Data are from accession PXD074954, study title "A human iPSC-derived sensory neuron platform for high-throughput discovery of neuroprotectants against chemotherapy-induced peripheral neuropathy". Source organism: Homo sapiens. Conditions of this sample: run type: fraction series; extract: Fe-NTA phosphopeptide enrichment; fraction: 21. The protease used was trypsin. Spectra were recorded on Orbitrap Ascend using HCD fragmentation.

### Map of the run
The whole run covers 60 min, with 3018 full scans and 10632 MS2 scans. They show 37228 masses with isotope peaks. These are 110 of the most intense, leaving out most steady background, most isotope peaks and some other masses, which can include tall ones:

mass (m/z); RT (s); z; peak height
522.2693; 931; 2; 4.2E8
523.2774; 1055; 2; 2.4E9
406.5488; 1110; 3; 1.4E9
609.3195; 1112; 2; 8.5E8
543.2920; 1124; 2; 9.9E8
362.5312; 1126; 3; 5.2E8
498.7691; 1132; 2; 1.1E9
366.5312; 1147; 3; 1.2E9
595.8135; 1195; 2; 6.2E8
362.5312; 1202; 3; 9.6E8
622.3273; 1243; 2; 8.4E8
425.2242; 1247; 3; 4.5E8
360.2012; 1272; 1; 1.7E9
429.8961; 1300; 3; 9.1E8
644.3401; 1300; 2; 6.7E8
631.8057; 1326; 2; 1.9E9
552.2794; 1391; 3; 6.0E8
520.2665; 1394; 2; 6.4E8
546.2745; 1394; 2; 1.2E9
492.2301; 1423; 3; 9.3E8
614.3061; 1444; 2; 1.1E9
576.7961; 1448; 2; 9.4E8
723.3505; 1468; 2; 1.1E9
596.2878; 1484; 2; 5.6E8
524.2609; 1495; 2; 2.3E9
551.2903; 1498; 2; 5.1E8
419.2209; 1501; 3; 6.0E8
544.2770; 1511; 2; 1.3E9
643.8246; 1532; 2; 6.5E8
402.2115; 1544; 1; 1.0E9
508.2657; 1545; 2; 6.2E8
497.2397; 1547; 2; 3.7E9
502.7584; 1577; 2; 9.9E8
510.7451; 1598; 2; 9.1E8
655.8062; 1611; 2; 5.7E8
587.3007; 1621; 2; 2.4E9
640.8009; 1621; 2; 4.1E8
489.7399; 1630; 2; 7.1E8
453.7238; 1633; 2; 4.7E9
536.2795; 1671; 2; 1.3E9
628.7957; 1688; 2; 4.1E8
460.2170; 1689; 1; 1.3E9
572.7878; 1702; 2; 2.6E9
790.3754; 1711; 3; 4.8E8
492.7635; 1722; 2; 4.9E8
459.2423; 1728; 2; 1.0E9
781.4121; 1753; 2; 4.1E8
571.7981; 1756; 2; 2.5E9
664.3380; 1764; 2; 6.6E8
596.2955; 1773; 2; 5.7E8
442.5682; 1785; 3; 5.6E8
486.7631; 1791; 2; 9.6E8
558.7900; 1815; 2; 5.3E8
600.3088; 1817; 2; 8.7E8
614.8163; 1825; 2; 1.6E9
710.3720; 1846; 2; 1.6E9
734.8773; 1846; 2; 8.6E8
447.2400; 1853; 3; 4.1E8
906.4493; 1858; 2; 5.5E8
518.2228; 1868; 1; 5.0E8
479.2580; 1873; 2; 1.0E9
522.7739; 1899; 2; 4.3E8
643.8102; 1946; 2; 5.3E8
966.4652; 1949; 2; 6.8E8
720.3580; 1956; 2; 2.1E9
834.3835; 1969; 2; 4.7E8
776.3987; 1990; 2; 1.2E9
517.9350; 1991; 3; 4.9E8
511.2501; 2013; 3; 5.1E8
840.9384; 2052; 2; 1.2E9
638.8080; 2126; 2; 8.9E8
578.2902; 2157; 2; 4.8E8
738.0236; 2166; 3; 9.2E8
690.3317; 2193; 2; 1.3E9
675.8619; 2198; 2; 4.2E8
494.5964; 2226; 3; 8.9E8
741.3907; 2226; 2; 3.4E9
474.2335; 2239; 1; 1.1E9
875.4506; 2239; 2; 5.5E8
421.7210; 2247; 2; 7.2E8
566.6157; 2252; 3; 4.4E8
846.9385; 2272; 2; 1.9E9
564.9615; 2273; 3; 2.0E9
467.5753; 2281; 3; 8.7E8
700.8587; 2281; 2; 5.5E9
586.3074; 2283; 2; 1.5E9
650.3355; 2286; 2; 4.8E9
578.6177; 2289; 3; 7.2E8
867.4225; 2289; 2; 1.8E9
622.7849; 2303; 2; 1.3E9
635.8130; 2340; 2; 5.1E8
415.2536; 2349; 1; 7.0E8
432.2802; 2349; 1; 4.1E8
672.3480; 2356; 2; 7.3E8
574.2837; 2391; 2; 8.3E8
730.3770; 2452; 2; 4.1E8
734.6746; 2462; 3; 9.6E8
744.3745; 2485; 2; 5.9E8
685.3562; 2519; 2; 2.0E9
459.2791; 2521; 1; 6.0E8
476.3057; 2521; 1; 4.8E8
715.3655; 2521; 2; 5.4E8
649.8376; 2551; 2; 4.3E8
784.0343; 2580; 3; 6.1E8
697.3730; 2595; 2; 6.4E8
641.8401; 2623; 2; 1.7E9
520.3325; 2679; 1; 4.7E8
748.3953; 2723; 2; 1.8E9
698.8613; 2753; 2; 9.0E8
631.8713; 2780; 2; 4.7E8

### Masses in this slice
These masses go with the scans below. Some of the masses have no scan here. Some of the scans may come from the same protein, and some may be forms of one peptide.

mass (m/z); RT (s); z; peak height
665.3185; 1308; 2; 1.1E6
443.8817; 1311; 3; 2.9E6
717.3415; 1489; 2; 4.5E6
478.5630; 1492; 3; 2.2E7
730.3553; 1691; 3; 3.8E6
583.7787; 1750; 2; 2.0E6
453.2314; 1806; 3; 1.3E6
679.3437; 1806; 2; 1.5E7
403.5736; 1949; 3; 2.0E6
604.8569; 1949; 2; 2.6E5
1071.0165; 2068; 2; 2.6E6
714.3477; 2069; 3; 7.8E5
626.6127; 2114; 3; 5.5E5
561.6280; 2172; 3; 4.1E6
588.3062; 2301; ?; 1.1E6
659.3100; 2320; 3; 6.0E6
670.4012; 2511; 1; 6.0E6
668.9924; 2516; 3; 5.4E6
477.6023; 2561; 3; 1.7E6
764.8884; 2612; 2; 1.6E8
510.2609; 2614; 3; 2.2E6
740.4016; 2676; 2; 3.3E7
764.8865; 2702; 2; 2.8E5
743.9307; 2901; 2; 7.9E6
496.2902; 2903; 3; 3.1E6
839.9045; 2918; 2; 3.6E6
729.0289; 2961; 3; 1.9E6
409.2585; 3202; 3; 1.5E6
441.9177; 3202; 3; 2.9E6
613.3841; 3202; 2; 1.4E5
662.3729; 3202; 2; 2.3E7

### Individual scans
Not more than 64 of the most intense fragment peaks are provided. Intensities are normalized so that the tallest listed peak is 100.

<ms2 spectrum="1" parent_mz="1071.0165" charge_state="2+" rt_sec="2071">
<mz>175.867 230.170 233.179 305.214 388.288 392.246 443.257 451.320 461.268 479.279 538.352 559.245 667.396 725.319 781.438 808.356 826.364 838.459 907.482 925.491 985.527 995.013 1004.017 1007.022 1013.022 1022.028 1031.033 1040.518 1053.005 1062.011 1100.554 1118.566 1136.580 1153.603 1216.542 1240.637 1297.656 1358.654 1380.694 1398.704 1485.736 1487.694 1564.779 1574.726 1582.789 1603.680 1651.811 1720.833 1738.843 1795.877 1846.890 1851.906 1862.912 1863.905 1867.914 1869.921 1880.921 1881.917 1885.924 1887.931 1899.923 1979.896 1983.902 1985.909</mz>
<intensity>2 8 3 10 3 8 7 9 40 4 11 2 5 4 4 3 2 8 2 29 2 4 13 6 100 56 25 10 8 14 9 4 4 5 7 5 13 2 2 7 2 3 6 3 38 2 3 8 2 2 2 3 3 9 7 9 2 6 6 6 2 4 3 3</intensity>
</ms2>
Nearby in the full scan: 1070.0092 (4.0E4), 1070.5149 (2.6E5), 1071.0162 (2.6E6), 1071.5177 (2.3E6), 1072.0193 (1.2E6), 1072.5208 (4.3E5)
Fragment ions: y1 +K(tmtpro) = 451.32; y2 +S = 538.35; y3 +E = 667.40; y4 +N = 781.44; y5 +G = 838.46; y6 +S = 925.49; y7 +D = 1040.52; y8 +L = 1153.60; y9 +S = 1240.64; y10 +G = 1297.66; y11 +T = 1398.70; y12 +S = 1485.74; y13 +P = 1582.79; b1 +(tmtpro)-S = 392.25; b2 +S(ph) = 559.25; b9 = 1216.54; b13 = 1603.68; y6-H2O = 907.48; y8-NH3 = 1136.58; y11-H2O = 1380.69; y13-H2O = 1564.78; y14-H3PO4 = 1651.81; b2-H3PO4 = 461.27; b4-H2O = 725.32; b5-H2O = 826.36; b9-H3PO4 = 1118.57; parent-H3PO4^2 = 1022.03; parent-H2O^2 = 1062.01; tag ion = 305.21
Suggested sequence: (tmtpro)-SS(ph)PSTGSLDSGNESK(tmtpro)
Confidence in the match: 99%
Other candidates: none
Protein: Arf-GAP with coiled-coil, ANK repeat and PH domain-containing protein 2 (ACAP2, Q15057)

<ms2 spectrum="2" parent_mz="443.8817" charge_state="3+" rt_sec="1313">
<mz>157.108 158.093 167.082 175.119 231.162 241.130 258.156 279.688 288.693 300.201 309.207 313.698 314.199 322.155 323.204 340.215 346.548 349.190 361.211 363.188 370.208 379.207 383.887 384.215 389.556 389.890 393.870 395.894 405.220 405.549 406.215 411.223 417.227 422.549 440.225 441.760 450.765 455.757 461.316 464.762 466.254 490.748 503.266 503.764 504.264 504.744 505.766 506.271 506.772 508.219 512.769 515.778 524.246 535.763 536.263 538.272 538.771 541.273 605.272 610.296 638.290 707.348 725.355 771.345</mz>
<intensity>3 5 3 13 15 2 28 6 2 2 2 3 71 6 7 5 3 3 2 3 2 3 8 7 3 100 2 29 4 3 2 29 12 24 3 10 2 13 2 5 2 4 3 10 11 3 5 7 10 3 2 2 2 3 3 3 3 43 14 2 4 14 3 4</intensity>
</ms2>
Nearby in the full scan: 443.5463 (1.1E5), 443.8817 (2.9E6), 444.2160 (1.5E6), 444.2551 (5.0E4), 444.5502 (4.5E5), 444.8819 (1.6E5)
Fragment ions: y1 +R = 175.12; y2 +M(ox) = 322.16; y4 +GE = 508.22; y5 +P = 605.27; b1 +(tmtpro)-R = 461.32; b1^2 = 231.16; b2^2 +P = 279.69; b3^2 +S(ph) = 363.19; b5^2 +PG = 440.23; b6^2 +E = 504.74; y1-H2O = 157.11; y1-NH3 = 158.09; y2-CH4SO = 258.16; y5-CH4SO = 541.27; y7-H3PO4 = 771.35; b3-H3PO4^2 = 314.20; b6-H3PO4^2 = 455.76; parent-H3PO4^3 = 411.22; parent-CH4SO^3 = 422.55
Suggested sequence: (tmtpro)-RPS(ph)PGEM(ox)R
Confidence in the match: 99%
Other candidates: none
Protein: Phostensin (PPP1R18, Q6NYC8)

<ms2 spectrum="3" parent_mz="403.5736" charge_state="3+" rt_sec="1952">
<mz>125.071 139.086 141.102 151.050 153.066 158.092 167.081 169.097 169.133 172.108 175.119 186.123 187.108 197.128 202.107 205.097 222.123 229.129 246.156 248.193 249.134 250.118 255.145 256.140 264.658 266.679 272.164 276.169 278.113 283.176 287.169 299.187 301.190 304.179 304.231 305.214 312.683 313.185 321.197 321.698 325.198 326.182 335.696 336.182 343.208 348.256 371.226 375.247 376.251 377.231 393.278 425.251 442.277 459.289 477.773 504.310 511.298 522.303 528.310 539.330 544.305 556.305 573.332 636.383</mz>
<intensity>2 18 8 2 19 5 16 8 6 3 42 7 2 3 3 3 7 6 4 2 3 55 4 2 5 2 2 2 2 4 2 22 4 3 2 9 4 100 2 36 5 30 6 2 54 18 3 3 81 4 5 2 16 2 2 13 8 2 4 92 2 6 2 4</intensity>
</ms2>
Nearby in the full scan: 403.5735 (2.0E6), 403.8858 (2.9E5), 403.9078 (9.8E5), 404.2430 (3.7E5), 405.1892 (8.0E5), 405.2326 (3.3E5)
Fragment ions: y1 +R = 175.12; y2 +A = 246.16; y3 +P = 343.21; y3^2 = 172.11; y4 +V = 442.28; y5 +P = 539.33; y6 +P = 636.38; b1 +(tmtpro)-A = 376.25; b2 +Q = 504.31; b3 +S(-h2o) = 573.33; y1-NH3 = 158.09; y2-NH3 = 229.13; y3-H2O = 325.20; y3-NH3 = 326.18; y4-NH3 = 425.25; y5-NH3 = 522.30; b3-NH3 = 556.31; a1 = 348.26; int S(-h2o)P-CO = 139.09; int PA-CO = 141.10; int S(-h2o)P = 167.08; int PA = 169.10; int PV-CO = 169.13; int PV = 197.13; tag ion = 305.21
Suggested sequence: (tmtpro)-AQS(-h2o)PPVPAR
Confidence in the match: 90%
Other candidates: none
Protein: Centrosome and spindle pole-associated protein 1 (CSPP1, Q1MSJ5)

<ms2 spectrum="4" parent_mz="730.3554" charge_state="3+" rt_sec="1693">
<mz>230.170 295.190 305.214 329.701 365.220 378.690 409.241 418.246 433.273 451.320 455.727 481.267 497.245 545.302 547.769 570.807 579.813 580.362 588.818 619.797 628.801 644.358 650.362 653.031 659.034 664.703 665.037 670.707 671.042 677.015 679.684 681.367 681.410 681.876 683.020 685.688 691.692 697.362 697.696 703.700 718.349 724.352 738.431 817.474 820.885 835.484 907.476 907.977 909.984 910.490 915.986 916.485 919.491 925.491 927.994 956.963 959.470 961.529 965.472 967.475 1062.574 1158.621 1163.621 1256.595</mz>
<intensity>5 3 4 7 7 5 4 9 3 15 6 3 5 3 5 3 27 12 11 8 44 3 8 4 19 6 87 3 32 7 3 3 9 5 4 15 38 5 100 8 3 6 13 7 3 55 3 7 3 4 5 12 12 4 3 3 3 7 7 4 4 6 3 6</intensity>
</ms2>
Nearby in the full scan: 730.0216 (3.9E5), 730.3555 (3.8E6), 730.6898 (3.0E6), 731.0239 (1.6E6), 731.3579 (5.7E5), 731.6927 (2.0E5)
Fragment ions: y1 +K(tmtpro) = 451.32; y2 +E = 580.36; y3 +T = 681.41; y4 +G = 738.43; y5 +P = 835.48; y5^2 = 418.25; b1 +(tmtpro)-Q = 433.27; b2^2 +R = 295.19; b3^2 +S(ph) = 378.69; y5-H2O = 817.47; y5-H2O^2 = 409.24; y7-H3PO4 = 961.53; y7-H3PO4^2 = 481.27; y8-H3PO4 = 1062.57; y9-H3PO4 = 1163.62; b3-H3PO4^2 = 329.70; b4-H3PO4^2 = 365.22; b5-H2O^2 = 455.73; b8-H3PO4^2 = 545.30; b9-H3PO4 = 1256.60; b9-H3PO4^2 = 628.80; b13-H3PO4^2 = 820.89; parent-H3PO4^3 = 697.70; parent-H2O^3 = 724.35; tag ion = 305.21
Suggested sequence: (tmtpro)-QRS(ph)ATTTGS(ph)PGTEK(tmtpro)
Confidence in the match: 98%
Other candidates: none
Protein: Ral GTPase-activating protein subunit alpha-1 (RALGAPA1, Q6GYQ0)

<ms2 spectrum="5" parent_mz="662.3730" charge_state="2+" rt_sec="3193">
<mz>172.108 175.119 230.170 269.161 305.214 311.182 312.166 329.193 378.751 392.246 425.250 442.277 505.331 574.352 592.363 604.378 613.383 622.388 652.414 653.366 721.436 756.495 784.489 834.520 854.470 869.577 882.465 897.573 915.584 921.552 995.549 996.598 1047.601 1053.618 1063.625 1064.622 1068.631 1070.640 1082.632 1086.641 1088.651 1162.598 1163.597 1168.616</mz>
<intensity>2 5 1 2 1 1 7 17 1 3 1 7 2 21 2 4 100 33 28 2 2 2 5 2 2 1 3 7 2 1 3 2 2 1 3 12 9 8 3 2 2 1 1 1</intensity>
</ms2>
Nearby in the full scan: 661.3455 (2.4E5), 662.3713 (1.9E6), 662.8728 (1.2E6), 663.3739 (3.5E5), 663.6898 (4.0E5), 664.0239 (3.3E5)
Fragment ions: y1 +R = 175.12; y3 +PG = 329.19; y4 +L = 442.28; y6 +PI = 652.41; b1 +(tmtpro)-S = 392.25; b2 +L = 505.33; b5 +S(ph)PI = 882.47; b6 +L = 995.55; y3-H2O = 311.18; y3-NH3 = 312.17; y4-NH3 = 425.25; y7-H3PO4 = 721.44; y8-H3PO4 = 834.52; b3-H3PO4 = 574.35; b5-H3PO4 = 784.49; b6-H3PO4 = 897.57; a5 = 854.47; parent-H3PO4^2 = 613.38; parent-H2O^2 = 653.37; tag ion = 305.21
Suggested sequence: (tmtpro)-SLS(ph)PILPGR
Confidence in the match: 99%
Other candidates: none
Protein: Rho guanine nucleotide exchange factor 18 (ARHGEF18, Q6ZSZ5)

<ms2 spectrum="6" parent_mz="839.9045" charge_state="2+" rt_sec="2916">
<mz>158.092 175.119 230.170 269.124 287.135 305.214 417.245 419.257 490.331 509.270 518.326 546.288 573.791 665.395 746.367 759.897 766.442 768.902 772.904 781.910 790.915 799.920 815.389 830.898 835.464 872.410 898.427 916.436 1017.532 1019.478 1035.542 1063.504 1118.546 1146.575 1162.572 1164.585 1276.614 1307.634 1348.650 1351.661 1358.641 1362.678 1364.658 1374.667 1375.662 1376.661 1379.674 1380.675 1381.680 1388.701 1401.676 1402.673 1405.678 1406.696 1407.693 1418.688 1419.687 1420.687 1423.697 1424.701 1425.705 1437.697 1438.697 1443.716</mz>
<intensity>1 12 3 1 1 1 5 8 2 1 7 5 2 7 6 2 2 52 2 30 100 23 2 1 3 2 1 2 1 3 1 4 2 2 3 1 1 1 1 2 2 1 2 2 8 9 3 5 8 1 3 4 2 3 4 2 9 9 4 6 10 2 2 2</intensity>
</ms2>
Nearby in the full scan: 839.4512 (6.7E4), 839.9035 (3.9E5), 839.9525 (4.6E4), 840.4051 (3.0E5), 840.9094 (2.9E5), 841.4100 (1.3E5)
Fragment ions: y1 +R = 175.12; y3 +LE = 417.25; y4 +E = 546.29; y6 +AE = 746.37; b1 +(tmtpro)-N = 419.26; b2 +V = 518.33; b3 +F = 665.40; b4 +T = 766.44; y1-NH3 = 158.09; y2-NH3 = 287.14; y7-H3PO4 = 815.39; y8-H3PO4 = 916.44; y9-H3PO4 = 1063.50; y10-H3PO4 = 1162.57; b5-H3PO4 = 835.46; b7-H3PO4 = 1035.54; b8-H3PO4 = 1164.59; a2 = 490.33; parent-H3PO4^2 = 790.92; parent-H2O^2 = 830.90; tag ion = 305.21
Suggested sequence: (tmtpro)-NVFTS(ph)AEELER
Confidence in the match: 99%
Other candidates: none
Protein: Protein eva-1 homolog A (EVA1A, Q9H8M9) (or a close relative)

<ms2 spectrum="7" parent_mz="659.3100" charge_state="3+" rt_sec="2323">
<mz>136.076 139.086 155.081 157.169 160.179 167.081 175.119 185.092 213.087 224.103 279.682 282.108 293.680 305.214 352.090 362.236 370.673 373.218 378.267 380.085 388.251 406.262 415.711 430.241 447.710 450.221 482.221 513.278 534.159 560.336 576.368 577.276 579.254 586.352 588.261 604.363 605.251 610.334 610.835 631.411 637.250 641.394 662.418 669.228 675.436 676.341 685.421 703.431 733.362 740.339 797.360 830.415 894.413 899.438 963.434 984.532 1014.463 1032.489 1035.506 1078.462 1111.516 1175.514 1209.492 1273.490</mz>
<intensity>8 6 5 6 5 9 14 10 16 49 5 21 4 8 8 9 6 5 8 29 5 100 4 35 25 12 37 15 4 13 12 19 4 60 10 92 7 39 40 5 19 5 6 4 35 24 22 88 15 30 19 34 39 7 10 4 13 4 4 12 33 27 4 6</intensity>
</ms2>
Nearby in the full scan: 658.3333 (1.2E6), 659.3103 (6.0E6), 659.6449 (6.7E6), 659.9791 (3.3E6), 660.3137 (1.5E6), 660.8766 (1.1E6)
Fragment ions: y1 +R = 175.12; y3 +PT = 373.22; y4 +G = 430.24; y5 +M(ox) = 577.28; y6 +Y = 740.34; y6^2 = 370.67; y7 +G = 797.36; y8 +P = 894.41; y8^2 = 447.71; y11 +PDS(ph) = 1273.49; y11^2 = 637.25; b1 +(tmtpro)-T = 406.26; b3 +PT = 604.36; b4 +V = 703.43; y5-CH4SO = 513.28; y6-CH4SO = 676.34; y7-CH4SO = 733.36; y8-CH4SO = 830.42; y8-CH4SO^2 = 415.71; y9-H3PO4 = 963.43; y9-H3PO4^2 = 482.22; y10-H3PO4 = 1078.46; y11-H3PO4 = 1175.51; y11-CH4SO = 1209.49; y11-H3PO4^2 = 588.26; y11-CH4SO^2 = 605.25; b3-H2O = 586.35; b4-H2O = 685.42; b7-H3PO4 = 984.53; a1 = 378.27; a3 = 576.37; a4 = 675.44; int PG = 155.08; int PD-CO = 185.09; int PD = 213.09; int PDS(ph) = 380.09; int PDS(ph)PG = 534.16; immonium Y = 136.08; tag ion = 305.21
Suggested sequence: (tmtpro)-TPTVPDS(ph)PGYM(ox)GPTR
Confidence in the match: 99%
Other candidates: none
Protein: Protein MTSS 2 (MTSS2, Q765P7)

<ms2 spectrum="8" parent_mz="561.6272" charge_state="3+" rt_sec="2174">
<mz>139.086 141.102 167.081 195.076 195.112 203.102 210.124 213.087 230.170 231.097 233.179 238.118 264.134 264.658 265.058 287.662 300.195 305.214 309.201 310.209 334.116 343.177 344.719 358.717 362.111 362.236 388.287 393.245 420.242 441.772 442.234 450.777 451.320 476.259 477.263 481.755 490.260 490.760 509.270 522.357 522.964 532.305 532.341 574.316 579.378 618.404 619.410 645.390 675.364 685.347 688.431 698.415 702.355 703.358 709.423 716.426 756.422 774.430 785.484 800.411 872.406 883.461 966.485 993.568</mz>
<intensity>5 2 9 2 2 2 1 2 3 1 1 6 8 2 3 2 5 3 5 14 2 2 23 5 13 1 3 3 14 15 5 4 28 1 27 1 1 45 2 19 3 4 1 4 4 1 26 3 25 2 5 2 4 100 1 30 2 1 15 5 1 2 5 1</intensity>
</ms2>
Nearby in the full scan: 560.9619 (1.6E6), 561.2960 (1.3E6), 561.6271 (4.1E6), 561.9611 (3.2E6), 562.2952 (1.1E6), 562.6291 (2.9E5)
Fragment ions: y1 +K(tmtpro) = 451.32; y2 +A = 522.36; y3 +P = 619.41; y3^2 = 310.21; y5 +PS(ph) = 883.46; y5^2 = 442.23; y6^2 +P = 490.76; b1 +(tmtpro)-D = 420.24; b2 +G = 477.26; b3 +P = 574.32; b4 +E = 703.36; b5 +P = 800.41; y4-H3PO4 = 688.43; y4-H3PO4^2 = 344.72; y5-H3PO4 = 785.48; y5-H3PO4^2 = 393.25; y6-H3PO4^2 = 441.77; y6-H2O^2 = 481.76; b4-H2O = 685.35; b7-H3PO4 = 966.49; a4 = 675.36; int PP = 195.11; int PS(ph) = 265.06; int PPS(ph) = 362.11; tag ion = 305.21
Suggested sequence: (tmtpro)-DGPEPPS(ph)PAK(tmtpro)
Confidence in the match: 99%
Other candidates: none
Protein: Zinc finger protein 335 (ZNF335, Q9H4Z2)

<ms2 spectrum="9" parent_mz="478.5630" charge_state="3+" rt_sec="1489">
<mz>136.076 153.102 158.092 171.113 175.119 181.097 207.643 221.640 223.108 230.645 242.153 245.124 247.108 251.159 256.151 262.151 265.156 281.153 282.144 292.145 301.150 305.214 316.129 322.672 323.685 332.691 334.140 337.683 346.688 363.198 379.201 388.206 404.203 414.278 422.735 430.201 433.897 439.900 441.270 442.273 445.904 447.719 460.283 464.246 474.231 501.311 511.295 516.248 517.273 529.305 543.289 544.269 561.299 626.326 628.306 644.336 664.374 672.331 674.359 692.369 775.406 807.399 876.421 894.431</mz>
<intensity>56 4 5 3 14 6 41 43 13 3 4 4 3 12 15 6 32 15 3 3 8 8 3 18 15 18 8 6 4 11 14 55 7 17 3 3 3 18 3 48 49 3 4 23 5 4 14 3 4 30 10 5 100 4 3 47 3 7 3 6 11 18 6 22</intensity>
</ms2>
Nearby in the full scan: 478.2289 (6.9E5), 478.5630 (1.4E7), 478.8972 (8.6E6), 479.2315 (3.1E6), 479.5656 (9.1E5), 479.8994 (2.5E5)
Fragment ions: y1 +R = 175.12; y2 +S = 262.15; y3 +T = 363.20; y4 +T = 464.25; y5 +P = 561.30; y5^2 = 281.15; b1 +(tmtpro)-H = 442.27; b1^2 = 221.64; b2 +S = 529.31; b2^2 = 265.16; b3 +Y = 692.37; b3^2 = 346.69; y1-NH3 = 158.09; y2-NH3 = 245.12; y5-H2O = 543.29; y5-NH3 = 544.27; y6-H3PO4 = 644.34; y6-H3PO4^2 = 322.67; y7-H3PO4 = 807.40; y7-H3PO4^2 = 404.20; y8-H3PO4 = 894.43; y8-H3PO4^2 = 447.72; b2-H2O = 511.30; b2-H2O^2 = 256.15; b3-H2O = 674.36; b3-H2O^2 = 337.68; b4-H3PO4 = 775.41; b4-H3PO4^2 = 388.21; a1 = 414.28; a2 = 501.31; a3 = 664.37; parent-H3PO4^3 = 445.90; immonium Y = 136.08; tag ion = 305.21
Suggested sequence: (tmtpro)-HSYT(ph)PTTSR
Confidence in the match: 99%
Other candidates: none
Protein: Actin-binding LIM protein 1 (ABLIM1, O14639)

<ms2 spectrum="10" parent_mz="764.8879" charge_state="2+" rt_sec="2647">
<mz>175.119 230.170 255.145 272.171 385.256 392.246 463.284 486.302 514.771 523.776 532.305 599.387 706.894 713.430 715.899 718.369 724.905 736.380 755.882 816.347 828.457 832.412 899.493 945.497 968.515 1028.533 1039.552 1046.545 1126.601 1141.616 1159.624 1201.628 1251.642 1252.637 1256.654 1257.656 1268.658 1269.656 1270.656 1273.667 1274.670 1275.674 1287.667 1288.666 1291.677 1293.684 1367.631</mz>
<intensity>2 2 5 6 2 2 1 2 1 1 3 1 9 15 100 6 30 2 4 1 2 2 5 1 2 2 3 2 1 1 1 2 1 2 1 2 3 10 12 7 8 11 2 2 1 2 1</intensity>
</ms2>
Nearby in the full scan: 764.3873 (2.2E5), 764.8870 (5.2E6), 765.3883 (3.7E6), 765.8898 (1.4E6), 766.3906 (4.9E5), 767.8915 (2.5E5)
Fragment ions: y1 +R = 175.12; y2 +P = 272.17; y3 +L = 385.26; y4 +T = 486.30; y5 +L = 599.39; y6 +N = 713.43; y7 +D = 828.46; y8 +A = 899.49; b1 +(tmtpro)-S = 392.25; b2 +A = 463.28; b5 +S(ph)AD = 816.35; y2-NH3 = 255.15; y9-H3PO4 = 968.52; y10-H3PO4 = 1039.55; b3-H3PO4 = 532.31; b5-H3PO4 = 718.37; b6-H3PO4 = 832.41; b7-H3PO4 = 945.50; b8-H3PO4 = 1046.55; b9-H3PO4 = 1159.62; parent-H3PO4^2 = 715.90; parent-H2O^2 = 755.88
Suggested sequence: (tmtpro)-SAS(ph)ADNLTLPR
Confidence in the match: 99%
Other candidates: none
Protein: Cyclin-Y (CCNY, Q8ND76)

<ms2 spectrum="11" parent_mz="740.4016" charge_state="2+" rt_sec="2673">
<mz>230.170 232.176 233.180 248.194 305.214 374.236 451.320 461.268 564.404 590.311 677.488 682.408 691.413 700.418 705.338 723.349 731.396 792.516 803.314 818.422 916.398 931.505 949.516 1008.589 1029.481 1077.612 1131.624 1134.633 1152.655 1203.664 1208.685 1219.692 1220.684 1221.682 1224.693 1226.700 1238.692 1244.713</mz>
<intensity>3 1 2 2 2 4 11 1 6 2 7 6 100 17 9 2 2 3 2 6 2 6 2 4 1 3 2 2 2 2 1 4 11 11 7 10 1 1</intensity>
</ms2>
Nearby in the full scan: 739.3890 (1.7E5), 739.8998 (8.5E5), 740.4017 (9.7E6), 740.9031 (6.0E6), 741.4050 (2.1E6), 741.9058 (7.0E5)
Fragment ions: y1 +K(tmtpro) = 451.32; y2 +I = 564.40; y3 +I = 677.49; y4 +D = 792.52; y6 +SE = 1008.59; b4 = 803.31; b5 +I = 916.40; b6 +I = 1029.48; b2-H3PO4 = 461.27; b3-H3PO4 = 590.31; b4-H3PO4 = 705.34; b5-H3PO4 = 818.42; b6-H3PO4 = 931.51; parent-H3PO4^2 = 691.41; parent-H2O^2 = 731.40; tag ion = 305.21
Suggested sequence: (tmtpro)-S(ph)SEDIIK(tmtpro)
Confidence in the match: 90%
Other candidates: (tmtpro)-S(ph)SEDILK(tmtpro), 5%
These differ only by I and L, which have the same mass.
Protein: Actin-binding LIM protein 1 (ABLIM1, O14639) (or a close relative)

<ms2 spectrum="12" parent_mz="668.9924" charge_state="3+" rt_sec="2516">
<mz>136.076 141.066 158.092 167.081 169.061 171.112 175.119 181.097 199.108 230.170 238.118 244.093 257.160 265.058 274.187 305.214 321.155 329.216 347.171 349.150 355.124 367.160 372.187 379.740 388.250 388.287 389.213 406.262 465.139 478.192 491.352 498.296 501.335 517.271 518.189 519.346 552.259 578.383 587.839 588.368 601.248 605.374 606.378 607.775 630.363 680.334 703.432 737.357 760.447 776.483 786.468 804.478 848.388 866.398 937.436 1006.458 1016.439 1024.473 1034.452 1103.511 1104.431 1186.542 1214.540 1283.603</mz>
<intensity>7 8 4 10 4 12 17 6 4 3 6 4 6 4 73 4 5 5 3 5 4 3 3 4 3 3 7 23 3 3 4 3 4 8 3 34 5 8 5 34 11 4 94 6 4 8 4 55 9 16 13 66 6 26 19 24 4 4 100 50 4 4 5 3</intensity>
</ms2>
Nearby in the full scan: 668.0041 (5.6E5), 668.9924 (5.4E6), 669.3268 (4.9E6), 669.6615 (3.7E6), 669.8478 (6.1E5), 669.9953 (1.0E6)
Fragment ions: y1 +R = 175.12; y2 +V = 274.19; y3 +D = 389.21; y4 +Q = 517.27; y5 +Y = 680.33; y6 +G = 737.36; y7 +E = 866.40; y8 +A = 937.44; y9 +S(ph) = 1104.43; y10^2 +P = 601.25; b1 +(tmtpro)-T = 406.26; b2 +L = 519.35; b3 +S = 606.38; b4 +P = 703.43; b5 +T = 804.48; y1-NH3 = 158.09; y2-NH3 = 257.16; y3-NH3 = 372.19; y7-H2O = 848.39; y9-H3PO4 = 1006.46; y10-H3PO4 = 1103.51; y10-H3PO4^2 = 552.26; b2-H2O = 501.34; b3-H2O = 588.37; b5-H2O = 786.47; a2 = 491.35; a3 = 578.38; a5 = 776.48; int PT-CO = 171.11; int PT-H2O = 181.10; int PT = 199.11; int QD = 244.09; int PS(ph) = 265.06; int GYQ = 349.15; int PS(ph)AE = 465.14; int EGYQ = 478.19; immonium Y = 136.08; tag ion = 305.21
Suggested sequence: (tmtpro)-TLSPTPS(ph)AEGYQDVR
Confidence in the match: 99%
Other candidates: none
Protein: Actin-binding LIM protein 1 (ABLIM1, O14639)

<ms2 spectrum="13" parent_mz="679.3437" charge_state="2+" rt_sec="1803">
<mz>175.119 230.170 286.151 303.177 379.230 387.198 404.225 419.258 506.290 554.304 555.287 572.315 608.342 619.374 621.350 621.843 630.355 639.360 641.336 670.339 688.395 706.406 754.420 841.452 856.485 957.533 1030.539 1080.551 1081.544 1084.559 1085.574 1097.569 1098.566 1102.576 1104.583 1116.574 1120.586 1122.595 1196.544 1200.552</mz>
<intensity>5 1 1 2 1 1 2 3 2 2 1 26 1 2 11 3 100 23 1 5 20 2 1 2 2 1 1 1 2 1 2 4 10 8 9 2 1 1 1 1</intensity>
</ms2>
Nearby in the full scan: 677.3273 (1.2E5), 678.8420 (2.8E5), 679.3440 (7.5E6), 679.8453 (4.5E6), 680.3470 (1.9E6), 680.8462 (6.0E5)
Fragment ions: y1 +R = 175.12; y2 +Q = 303.18; y3 +T = 404.23; y5 +PA = 572.32; b1 +(tmtpro)-N = 419.26; b2 +S = 506.29; b3 +L = 619.37; y2-NH3 = 286.15; y3-NH3 = 387.20; y5-H2O = 554.30; y5-NH3 = 555.29; y6-H3PO4 = 641.34; y7-H3PO4 = 754.42; y8-H3PO4 = 841.45; b4-H3PO4 = 688.40; b6-H3PO4 = 856.49; b7-H3PO4 = 957.53; parent-H3PO4^2 = 630.36; parent-H2O^2 = 670.34
Suggested sequence: (tmtpro)-NSLS(ph)PATQR
Confidence in the match: 99%
Other candidates: none
Protein: Leiomodin-1 (LMOD1, P29536)

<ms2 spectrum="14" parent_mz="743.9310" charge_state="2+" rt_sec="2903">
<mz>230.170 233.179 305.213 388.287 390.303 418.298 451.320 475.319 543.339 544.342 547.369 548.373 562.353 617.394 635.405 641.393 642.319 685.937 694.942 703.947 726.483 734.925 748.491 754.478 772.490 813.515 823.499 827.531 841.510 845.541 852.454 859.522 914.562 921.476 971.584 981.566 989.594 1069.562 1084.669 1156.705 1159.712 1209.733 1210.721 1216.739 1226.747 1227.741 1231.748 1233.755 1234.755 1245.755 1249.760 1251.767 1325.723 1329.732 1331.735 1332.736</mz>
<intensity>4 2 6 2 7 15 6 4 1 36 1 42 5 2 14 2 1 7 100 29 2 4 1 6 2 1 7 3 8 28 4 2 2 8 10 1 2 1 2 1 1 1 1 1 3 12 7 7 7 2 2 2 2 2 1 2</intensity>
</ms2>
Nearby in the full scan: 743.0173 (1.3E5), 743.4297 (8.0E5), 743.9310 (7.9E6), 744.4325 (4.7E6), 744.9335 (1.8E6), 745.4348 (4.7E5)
Fragment ions: y1 +K(tmtpro) = 451.32; y2 +P = 548.37; y3 +S = 635.41; y4 +L = 748.49; y5 +P = 845.54; y7 +GS(ph) = 1069.56; b1 +(tmtpro)-I = 418.30; b2 +G = 475.32; b3 +S(ph) = 642.32; b5 +PL = 852.45; y3-H2O = 617.39; y5-H2O = 827.53; y6-H3PO4 = 914.56; y7-H3PO4 = 971.58; b3-H3PO4 = 544.34; b4-H3PO4 = 641.39; b5-H3PO4 = 754.48; b6-H3PO4 = 841.51; b6-H2O = 921.48; a1 = 390.30; parent-H3PO4^2 = 694.94; parent-H2O^2 = 734.93; tag ion = 305.21
Suggested sequence: (tmtpro)-IGS(ph)PLSPK(tmtpro)
Confidence in the match: 99%
Other candidates: none
Protein: La-related protein 1B (LARP1B, Q659C4)

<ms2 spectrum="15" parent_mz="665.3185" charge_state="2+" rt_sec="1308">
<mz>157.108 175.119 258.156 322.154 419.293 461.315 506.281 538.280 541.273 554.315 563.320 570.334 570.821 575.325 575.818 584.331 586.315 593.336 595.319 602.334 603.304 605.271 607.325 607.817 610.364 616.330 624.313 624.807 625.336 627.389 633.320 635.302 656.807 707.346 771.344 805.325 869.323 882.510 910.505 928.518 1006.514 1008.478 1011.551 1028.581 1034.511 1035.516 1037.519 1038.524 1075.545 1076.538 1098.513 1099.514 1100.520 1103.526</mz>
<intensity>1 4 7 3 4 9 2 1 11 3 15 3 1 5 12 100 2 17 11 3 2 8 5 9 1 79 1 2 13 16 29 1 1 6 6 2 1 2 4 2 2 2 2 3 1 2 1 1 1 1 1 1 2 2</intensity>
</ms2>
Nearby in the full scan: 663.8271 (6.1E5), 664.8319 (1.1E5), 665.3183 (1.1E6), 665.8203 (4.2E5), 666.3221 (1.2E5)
Same neutral mass as scan 2, at another charge and at about the same time. Recurring here: scan 2's b1, y1, y2 and y5.
Fragment ions: y1 +R = 175.12; y2 +M(ox) = 322.15; y5 +PGE = 605.27; y7 +PS(ph) = 869.32; b1 +(tmtpro)-R = 461.32; b6 = 1008.48; y1-H2O = 157.11; y2-CH4SO = 258.16; y5-CH4SO = 541.27; y7-H3PO4 = 771.34; y7-CH4SO = 805.33; b3-H3PO4 = 627.39; b6-H3PO4 = 910.51; parent-H3PO4^2 = 616.33; parent-CH4SO^2 = 633.32; parent-NH3^2 = 656.81
Suggested sequence: (tmtpro)-RPS(ph)PGEM(ox)R
Confidence in the match: 99%
Other candidates: none
Protein: Phostensin (PPP1R18, Q6NYC8)

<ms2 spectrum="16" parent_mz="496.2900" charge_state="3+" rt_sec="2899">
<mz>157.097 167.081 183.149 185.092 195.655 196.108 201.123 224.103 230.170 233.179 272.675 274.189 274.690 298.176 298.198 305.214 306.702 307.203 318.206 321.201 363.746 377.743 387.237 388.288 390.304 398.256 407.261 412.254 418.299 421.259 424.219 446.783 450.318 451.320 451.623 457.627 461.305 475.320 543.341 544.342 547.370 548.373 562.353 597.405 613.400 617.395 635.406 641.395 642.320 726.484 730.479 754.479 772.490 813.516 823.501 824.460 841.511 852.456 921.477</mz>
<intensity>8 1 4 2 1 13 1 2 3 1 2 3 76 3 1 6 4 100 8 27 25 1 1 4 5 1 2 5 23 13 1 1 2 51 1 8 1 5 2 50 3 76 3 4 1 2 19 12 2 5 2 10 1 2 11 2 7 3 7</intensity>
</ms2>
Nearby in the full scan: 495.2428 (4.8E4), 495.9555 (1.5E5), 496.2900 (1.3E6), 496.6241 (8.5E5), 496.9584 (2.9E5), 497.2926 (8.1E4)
Same neutral mass as scan 14, in a different charge state and at about the same time. Shared peaks include that scan's b1, b2, b3, b5, y1, y2 and y3.
Fragment ions: y1 +K(tmtpro) = 451.32; y2 +P = 548.37; y2^2 = 274.69; y3 +S = 635.41; y3^2 = 318.21; b1 +(tmtpro)-I = 418.30; b2 +G = 475.32; b3 +S(ph) = 642.32; b5 +PL = 852.46; y3-H2O = 617.40; y4-H2O = 730.48; b3-H3PO4 = 544.34; b4-H3PO4 = 641.40; b5-H3PO4 = 754.48; b6-H3PO4 = 841.51; b6-H2O = 921.48; a1 = 390.30; a5 = 824.46; int SP-CO = 157.10; int SP-H2O = 167.08; int SP = 185.09; int LS = 201.12; int PLS = 298.18; tag ion = 305.21
Suggested sequence: (tmtpro)-IGS(ph)PLSPK(tmtpro)
Confidence in the match: 99%
Other candidates: none
Protein: La-related protein 1B (LARP1B, Q659C4)

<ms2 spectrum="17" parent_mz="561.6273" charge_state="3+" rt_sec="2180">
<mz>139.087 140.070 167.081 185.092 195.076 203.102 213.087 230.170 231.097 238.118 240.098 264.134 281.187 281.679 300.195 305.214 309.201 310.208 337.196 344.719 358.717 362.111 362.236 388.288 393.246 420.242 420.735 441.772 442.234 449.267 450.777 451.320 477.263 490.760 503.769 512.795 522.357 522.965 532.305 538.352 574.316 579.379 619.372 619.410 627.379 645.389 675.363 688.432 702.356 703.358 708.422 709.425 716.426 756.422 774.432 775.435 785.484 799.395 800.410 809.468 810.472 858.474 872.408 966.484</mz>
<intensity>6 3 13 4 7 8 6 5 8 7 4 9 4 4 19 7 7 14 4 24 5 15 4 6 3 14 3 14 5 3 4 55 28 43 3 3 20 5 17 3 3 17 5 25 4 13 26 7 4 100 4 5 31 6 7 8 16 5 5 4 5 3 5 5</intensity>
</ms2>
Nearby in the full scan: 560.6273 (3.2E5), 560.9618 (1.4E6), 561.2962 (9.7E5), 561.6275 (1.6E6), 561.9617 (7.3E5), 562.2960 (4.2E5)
Same precursor as scan 8 and at about the same time. Recurring here: that scan's b4, b5, y1, y2, y3, y3^2, y5^2 and y6^2.
Fragment ions: y1 +K(tmtpro) = 451.32; y2 +A = 522.36; y3 +P = 619.41; y3^2 = 310.21; y5^2 +PS(ph) = 442.23; y6^2 +P = 490.76; b1 +(tmtpro)-D = 420.24; b2 +G = 477.26; b3 +P = 574.32; b4 +E = 703.36; b5 +P = 800.41; y4-H3PO4 = 688.43; y4-H3PO4^2 = 344.72; y5-H3PO4 = 785.48; y5-H3PO4^2 = 393.25; y6-H3PO4^2 = 441.77; b7-H3PO4 = 966.48; a2 = 449.27; a4 = 675.36; int PPS(ph) = 362.11; tag ion = 305.21
Suggested sequence: (tmtpro)-DGPEPPS(ph)PAK(tmtpro)
Confidence in the match: 99%
Other candidates: none
Protein: Zinc finger protein 335 (ZNF335, Q9H4Z2)

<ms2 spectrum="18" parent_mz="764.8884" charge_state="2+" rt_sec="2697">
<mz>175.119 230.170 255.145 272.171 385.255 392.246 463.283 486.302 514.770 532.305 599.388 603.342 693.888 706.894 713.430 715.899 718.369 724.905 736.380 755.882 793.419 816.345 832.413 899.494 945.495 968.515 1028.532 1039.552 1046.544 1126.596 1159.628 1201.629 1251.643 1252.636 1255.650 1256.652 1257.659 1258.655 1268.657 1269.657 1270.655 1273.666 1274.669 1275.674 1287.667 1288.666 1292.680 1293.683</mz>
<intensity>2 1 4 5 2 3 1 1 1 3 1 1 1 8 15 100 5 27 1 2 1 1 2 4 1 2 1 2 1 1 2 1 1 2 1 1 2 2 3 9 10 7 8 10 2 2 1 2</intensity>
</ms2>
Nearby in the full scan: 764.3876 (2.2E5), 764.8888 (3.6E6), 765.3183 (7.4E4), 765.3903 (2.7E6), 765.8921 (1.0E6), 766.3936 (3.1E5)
Same precursor as scan 10. Recurring here: that scan's b5, y1, y2, y3, y4, y5, y6 and y8.
Fragment ions: y1 +R = 175.12; y2 +P = 272.17; y3 +L = 385.26; y4 +T = 486.30; y5 +L = 599.39; y6 +N = 713.43; y8 +AD = 899.49; b1 +(tmtpro)-S = 392.25; b2 +A = 463.28; b5 +S(ph)AD = 816.35; y2-NH3 = 255.15; y9-H3PO4 = 968.52; y10-H3PO4 = 1039.55; b3-H3PO4 = 532.31; b4-H3PO4 = 603.34; b5-H3PO4 = 718.37; b6-H3PO4 = 832.41; b7-H3PO4 = 945.50; b8-H3PO4 = 1046.54; b9-H3PO4 = 1159.63; parent-H3PO4^2 = 715.90; parent-H2O^2 = 755.88
Suggested sequence: (tmtpro)-SAS(ph)ADNLTLPR
Confidence in the match: 99%
Other candidates: none
Protein: Cyclin-Y (CCNY, Q8ND76)

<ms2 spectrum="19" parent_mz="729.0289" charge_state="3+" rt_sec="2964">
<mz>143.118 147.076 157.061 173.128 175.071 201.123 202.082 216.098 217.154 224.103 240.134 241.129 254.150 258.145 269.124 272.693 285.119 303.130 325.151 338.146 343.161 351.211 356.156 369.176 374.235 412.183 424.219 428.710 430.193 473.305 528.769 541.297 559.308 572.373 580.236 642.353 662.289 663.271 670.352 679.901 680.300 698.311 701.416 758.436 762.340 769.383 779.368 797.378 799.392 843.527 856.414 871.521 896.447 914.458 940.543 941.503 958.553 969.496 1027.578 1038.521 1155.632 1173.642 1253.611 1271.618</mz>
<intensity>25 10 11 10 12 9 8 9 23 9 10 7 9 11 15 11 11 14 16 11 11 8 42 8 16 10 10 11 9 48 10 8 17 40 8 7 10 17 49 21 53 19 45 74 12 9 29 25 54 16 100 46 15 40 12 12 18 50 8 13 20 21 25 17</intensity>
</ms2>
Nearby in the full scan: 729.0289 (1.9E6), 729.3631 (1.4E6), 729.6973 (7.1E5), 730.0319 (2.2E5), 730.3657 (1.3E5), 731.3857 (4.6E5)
Fragment ions: y2 +VV = 217.15; y6 = 559.31; y10 = 914.46; b3 +(tmtpro)-S(ph)VV = 670.35; b4 +E = 799.39; b5 +G = 856.41; b6 +I = 969.50; b9 +SSQ = 1271.62; y6-H2O = 541.30; y10-H2O = 896.45; b2-H3PO4 = 473.31; b3-H3PO4 = 572.37; b4-H3PO4 = 701.42; b5-H3PO4 = 758.44; b6-H3PO4 = 871.52; b7-H3PO4 = 958.55; b7-H2O = 1038.52; b9-H3PO4 = 1173.64; b9-H2O = 1253.61; a3 = 642.35; a6 = 941.50; int SS-CO = 147.08; int SS-H2O = 157.06; int IS-CO = 173.13; int SS = 175.07; int IS = 201.12; int NS = 202.08; int SQ = 216.10; int GIS-H2O = 240.13; int GIS = 258.15; int PGN = 269.12; int SSQ-H2O = 285.12; int SSQ = 303.13; int PSGT = 343.16; int PGNS = 356.16
Suggested sequence: (tmtpro)-S(ph)VVEGISSQPGNSPSGTVV
Confidence in the match: 99%
Other candidates: none
Protein: Dystrophia myotonica WD repeat-containing protein (DMWD, Q09019)

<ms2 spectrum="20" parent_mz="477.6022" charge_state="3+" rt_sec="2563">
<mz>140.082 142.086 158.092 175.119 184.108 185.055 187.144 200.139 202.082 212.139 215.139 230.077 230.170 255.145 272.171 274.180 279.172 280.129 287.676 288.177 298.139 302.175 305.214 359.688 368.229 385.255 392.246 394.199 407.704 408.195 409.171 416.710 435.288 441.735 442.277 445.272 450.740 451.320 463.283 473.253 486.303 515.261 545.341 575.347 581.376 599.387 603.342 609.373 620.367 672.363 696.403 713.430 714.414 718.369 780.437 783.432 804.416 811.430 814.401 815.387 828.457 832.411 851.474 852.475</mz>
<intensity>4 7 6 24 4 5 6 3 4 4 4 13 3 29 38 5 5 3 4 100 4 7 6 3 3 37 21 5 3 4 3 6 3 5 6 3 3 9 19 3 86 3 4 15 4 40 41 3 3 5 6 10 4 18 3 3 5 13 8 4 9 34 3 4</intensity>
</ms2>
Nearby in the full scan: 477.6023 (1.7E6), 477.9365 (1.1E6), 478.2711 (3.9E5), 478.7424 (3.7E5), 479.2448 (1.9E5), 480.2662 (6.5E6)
Relative to scan 10, this peptide measures about 97.98 Da lighter. The peaks in common include that scan's b2, y1, y2, y3, y4, y5, y6 and y7. Shifted by that mass: that scan's b5 to 718.37.
Fragment ions: y1 +R = 175.12; y2 +P = 272.17; y3 +L = 385.26; y4 +T = 486.30; y5 +L = 599.39; y6 +N = 713.43; y7 +D = 828.46; b1 +(tmtpro)-S = 392.25; b2 +A = 463.28; b4 +S(-h2o)A = 603.34; b5 +D = 718.37; b6 +N = 832.41; y1-NH3 = 158.09; y2-NH3 = 255.15; y3-NH3 = 368.23; y5-H2O = 581.38; y6-NH3 = 696.40; y7-NH3 = 811.43; y8-NH3^2 = 441.74; b2-H2O = 445.27; b6-H2O = 814.40; b6-NH3 = 815.39; a2 = 435.29; a4 = 575.35; a6 = 804.42; int LT-CO = 187.14; int DN-CO = 202.08; int LT = 215.14; int DN = 230.08; tag ion = 305.21
Suggested sequence: (tmtpro)-SAS(-h2o)ADNLTLPR
Confidence in the match: 90%
Other candidates: none
Protein: Cyclin-Y (CCNY, Q8ND76)

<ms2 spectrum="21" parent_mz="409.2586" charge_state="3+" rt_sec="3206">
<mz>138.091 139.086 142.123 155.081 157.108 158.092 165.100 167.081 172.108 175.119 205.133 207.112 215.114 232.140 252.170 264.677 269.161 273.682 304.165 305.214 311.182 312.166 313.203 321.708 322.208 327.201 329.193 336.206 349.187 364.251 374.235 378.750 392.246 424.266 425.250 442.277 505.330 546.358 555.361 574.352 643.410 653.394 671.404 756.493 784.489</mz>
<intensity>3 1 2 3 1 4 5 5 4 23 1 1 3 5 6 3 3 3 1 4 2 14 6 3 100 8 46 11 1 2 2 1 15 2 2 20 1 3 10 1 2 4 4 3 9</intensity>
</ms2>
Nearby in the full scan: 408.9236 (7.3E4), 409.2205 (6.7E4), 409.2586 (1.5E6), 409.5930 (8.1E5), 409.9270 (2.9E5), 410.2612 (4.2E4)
Compared with scan 5, the neutral mass is about 97.98 Da lighter. The peaks in common include that scan's b1, b2, y1, y3 and y4. Shifted by that mass: scan 5's b5 to 784.49.
Fragment ions: y1 +R = 175.12; y2 +G = 232.14; y3 +P = 329.19; y3^2 = 165.10; y4 +L = 442.28; y5 +I = 555.36; b1 +(tmtpro)-S = 392.25; b2 +L = 505.33; b3 +S(-h2o) = 574.35; b4 +P = 671.40; b5 +I = 784.49; y1-H2O = 157.11; y1-NH3 = 158.09; y2-NH3 = 215.11; y3-H2O = 311.18; y3-NH3 = 312.17; y4-H2O = 424.27; y4-NH3 = 425.25; b4-H2O = 653.39; a1 = 364.25; a3 = 546.36; a4 = 643.41; a5 = 756.49; int S(-h2o)P-CO = 139.09; int PG = 155.08; int S(-h2o)P = 167.08; tag ion = 305.21
Suggested sequence: (tmtpro)-SLS(-h2o)PILPGR
Confidence in the match: 90%
Other candidates: none
Protein: Rho guanine nucleotide exchange factor 18 (ARHGEF18, Q6ZSZ5)

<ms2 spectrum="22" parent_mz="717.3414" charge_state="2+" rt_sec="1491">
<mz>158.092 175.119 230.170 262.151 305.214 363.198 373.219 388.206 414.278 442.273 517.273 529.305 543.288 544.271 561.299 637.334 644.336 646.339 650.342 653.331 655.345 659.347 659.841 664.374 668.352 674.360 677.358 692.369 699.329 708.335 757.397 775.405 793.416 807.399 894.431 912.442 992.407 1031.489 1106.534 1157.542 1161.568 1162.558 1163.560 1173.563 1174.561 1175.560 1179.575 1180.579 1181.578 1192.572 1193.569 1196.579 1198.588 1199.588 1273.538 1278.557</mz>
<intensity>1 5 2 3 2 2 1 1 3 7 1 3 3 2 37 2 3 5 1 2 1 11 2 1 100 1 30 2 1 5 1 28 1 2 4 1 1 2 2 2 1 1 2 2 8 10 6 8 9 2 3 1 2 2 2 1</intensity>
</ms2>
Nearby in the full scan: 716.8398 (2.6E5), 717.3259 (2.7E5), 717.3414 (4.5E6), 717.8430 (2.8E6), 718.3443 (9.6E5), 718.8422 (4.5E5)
Same neutral mass as scan 9, at another charge and at about the same time. The peaks in common include that scan's b1, b2, b3, y1, y2, y3 and y5.
Fragment ions: y1 +R = 175.12; y2 +S = 262.15; y3 +T = 363.20; y5 +PT = 561.30; y8 +SYT(ph) = 992.41; b1 +(tmtpro)-H = 442.27; b2 +S = 529.31; b3 +Y = 692.37; y1-NH3 = 158.09; y5-H2O = 543.29; y5-NH3 = 544.27; y6-H3PO4 = 644.34; y7-H3PO4 = 807.40; y8-H3PO4 = 894.43; b3-H2O = 674.36; b4-H3PO4 = 775.41; b4-H3PO4^2 = 388.21; a1 = 414.28; a3 = 664.37; parent-H3PO4^2 = 668.35; parent-H2O^2 = 708.34; tag ion = 305.21
Suggested sequence: (tmtpro)-HSYT(ph)PTTSR
Confidence in the match: 99%
Other candidates: none
Protein: Actin-binding LIM protein 1 (ABLIM1, O14639)

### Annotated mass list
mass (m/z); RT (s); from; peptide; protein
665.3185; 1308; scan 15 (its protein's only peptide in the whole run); (tmtpro)-RPS(ph)PGEM(ox)R; PPP1R18 (rests on one peptide)
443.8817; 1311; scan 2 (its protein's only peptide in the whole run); (tmtpro)-RPS(ph)PGEM(ox)R; PPP1R18 (rests on one peptide)
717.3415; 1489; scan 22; (tmtpro)-HSYT(ph)PTTSR; ABLIM1
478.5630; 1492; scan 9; (tmtpro)-HSYT(ph)PTTSR; ABLIM1
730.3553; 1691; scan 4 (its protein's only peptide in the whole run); (tmtpro)-QRS(ph)ATTTGS(ph)PGTEK(tmtpro); RALGAPA1 (rests on one peptide)
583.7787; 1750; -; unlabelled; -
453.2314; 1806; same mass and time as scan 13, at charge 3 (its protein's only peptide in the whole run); (tmtpro)-NSLS(ph)PATQR; LMOD1 (rests on one peptide)
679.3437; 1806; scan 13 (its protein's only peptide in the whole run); (tmtpro)-NSLS(ph)PATQR; LMOD1 (rests on one peptide)
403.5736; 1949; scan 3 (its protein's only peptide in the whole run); (tmtpro)-AQS(-h2o)PPVPAR; CSPP1 (rests on one peptide)
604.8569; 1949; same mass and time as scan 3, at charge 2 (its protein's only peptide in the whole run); (tmtpro)-AQS(-h2o)PPVPAR; CSPP1 (rests on one peptide)
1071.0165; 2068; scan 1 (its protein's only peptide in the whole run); (tmtpro)-SS(ph)PSTGSLDSGNESK(tmtpro); ACAP2 (rests on one peptide)
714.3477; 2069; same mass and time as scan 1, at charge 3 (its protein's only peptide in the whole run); (tmtpro)-SS(ph)PSTGSLDSGNESK(tmtpro); ACAP2 (rests on one peptide)
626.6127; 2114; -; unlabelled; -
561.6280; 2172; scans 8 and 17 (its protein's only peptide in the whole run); (tmtpro)-DGPEPPS(ph)PAK(tmtpro); ZNF335 (rests on one peptide)
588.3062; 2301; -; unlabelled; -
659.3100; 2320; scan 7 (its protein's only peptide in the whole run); (tmtpro)-TPTVPDS(ph)PGYM(ox)GPTR; MTSS2 (rests on one peptide)
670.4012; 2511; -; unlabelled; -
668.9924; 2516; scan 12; (tmtpro)-TLSPTPS(ph)AEGYQDVR; ABLIM1
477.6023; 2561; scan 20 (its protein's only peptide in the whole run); (tmtpro)-SAS(-h2o)ADNLTLPR; CCNY (rests on one peptide)
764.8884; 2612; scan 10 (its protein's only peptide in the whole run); (tmtpro)-SAS(ph)ADNLTLPR; CCNY (rests on one peptide)
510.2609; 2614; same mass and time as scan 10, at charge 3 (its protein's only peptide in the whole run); (tmtpro)-SAS(ph)ADNLTLPR; CCNY (rests on one peptide)
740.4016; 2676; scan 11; (tmtpro)-S(ph)SEDIIK(tmtpro); ABLIM1 (or a close relative)
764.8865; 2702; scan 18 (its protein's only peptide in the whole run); (tmtpro)-SAS(ph)ADNLTLPR; CCNY (rests on one peptide)
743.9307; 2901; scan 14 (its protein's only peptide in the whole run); (tmtpro)-IGS(ph)PLSPK(tmtpro); LARP1B (rests on one peptide)
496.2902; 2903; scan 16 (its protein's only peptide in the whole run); (tmtpro)-IGS(ph)PLSPK(tmtpro); LARP1B (rests on one peptide)
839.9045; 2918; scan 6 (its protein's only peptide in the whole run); (tmtpro)-NVFTS(ph)AEELER; EVA1A (or a close relative) (rests on one peptide)
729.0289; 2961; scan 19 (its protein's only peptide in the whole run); (tmtpro)-S(ph)VVEGISSQPGNSPSGTVV; DMWD (rests on one peptide)
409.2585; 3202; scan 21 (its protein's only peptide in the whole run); (tmtpro)-SLS(-h2o)PILPGR; ARHGEF18 (rests on one peptide)
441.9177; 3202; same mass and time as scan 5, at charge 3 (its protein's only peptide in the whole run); (tmtpro)-SLS(ph)PILPGR; ARHGEF18 (rests on one peptide)
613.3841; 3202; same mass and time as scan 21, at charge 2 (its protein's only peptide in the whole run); (tmtpro)-SLS(-h2o)PILPGR; ARHGEF18 (rests on one peptide)
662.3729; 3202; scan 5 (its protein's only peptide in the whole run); (tmtpro)-SLS(ph)PILPGR; ARHGEF18 (rests on one peptide)

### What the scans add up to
- Scans 9, 11, 12 and 22: 3 peptides of Actin-binding LIM protein 1 (ABLIM1, O14639). These scans cover residues 429-443, 464-472 and 540-546 of its 778 residues. 1 of the peptides could also come from a close relative.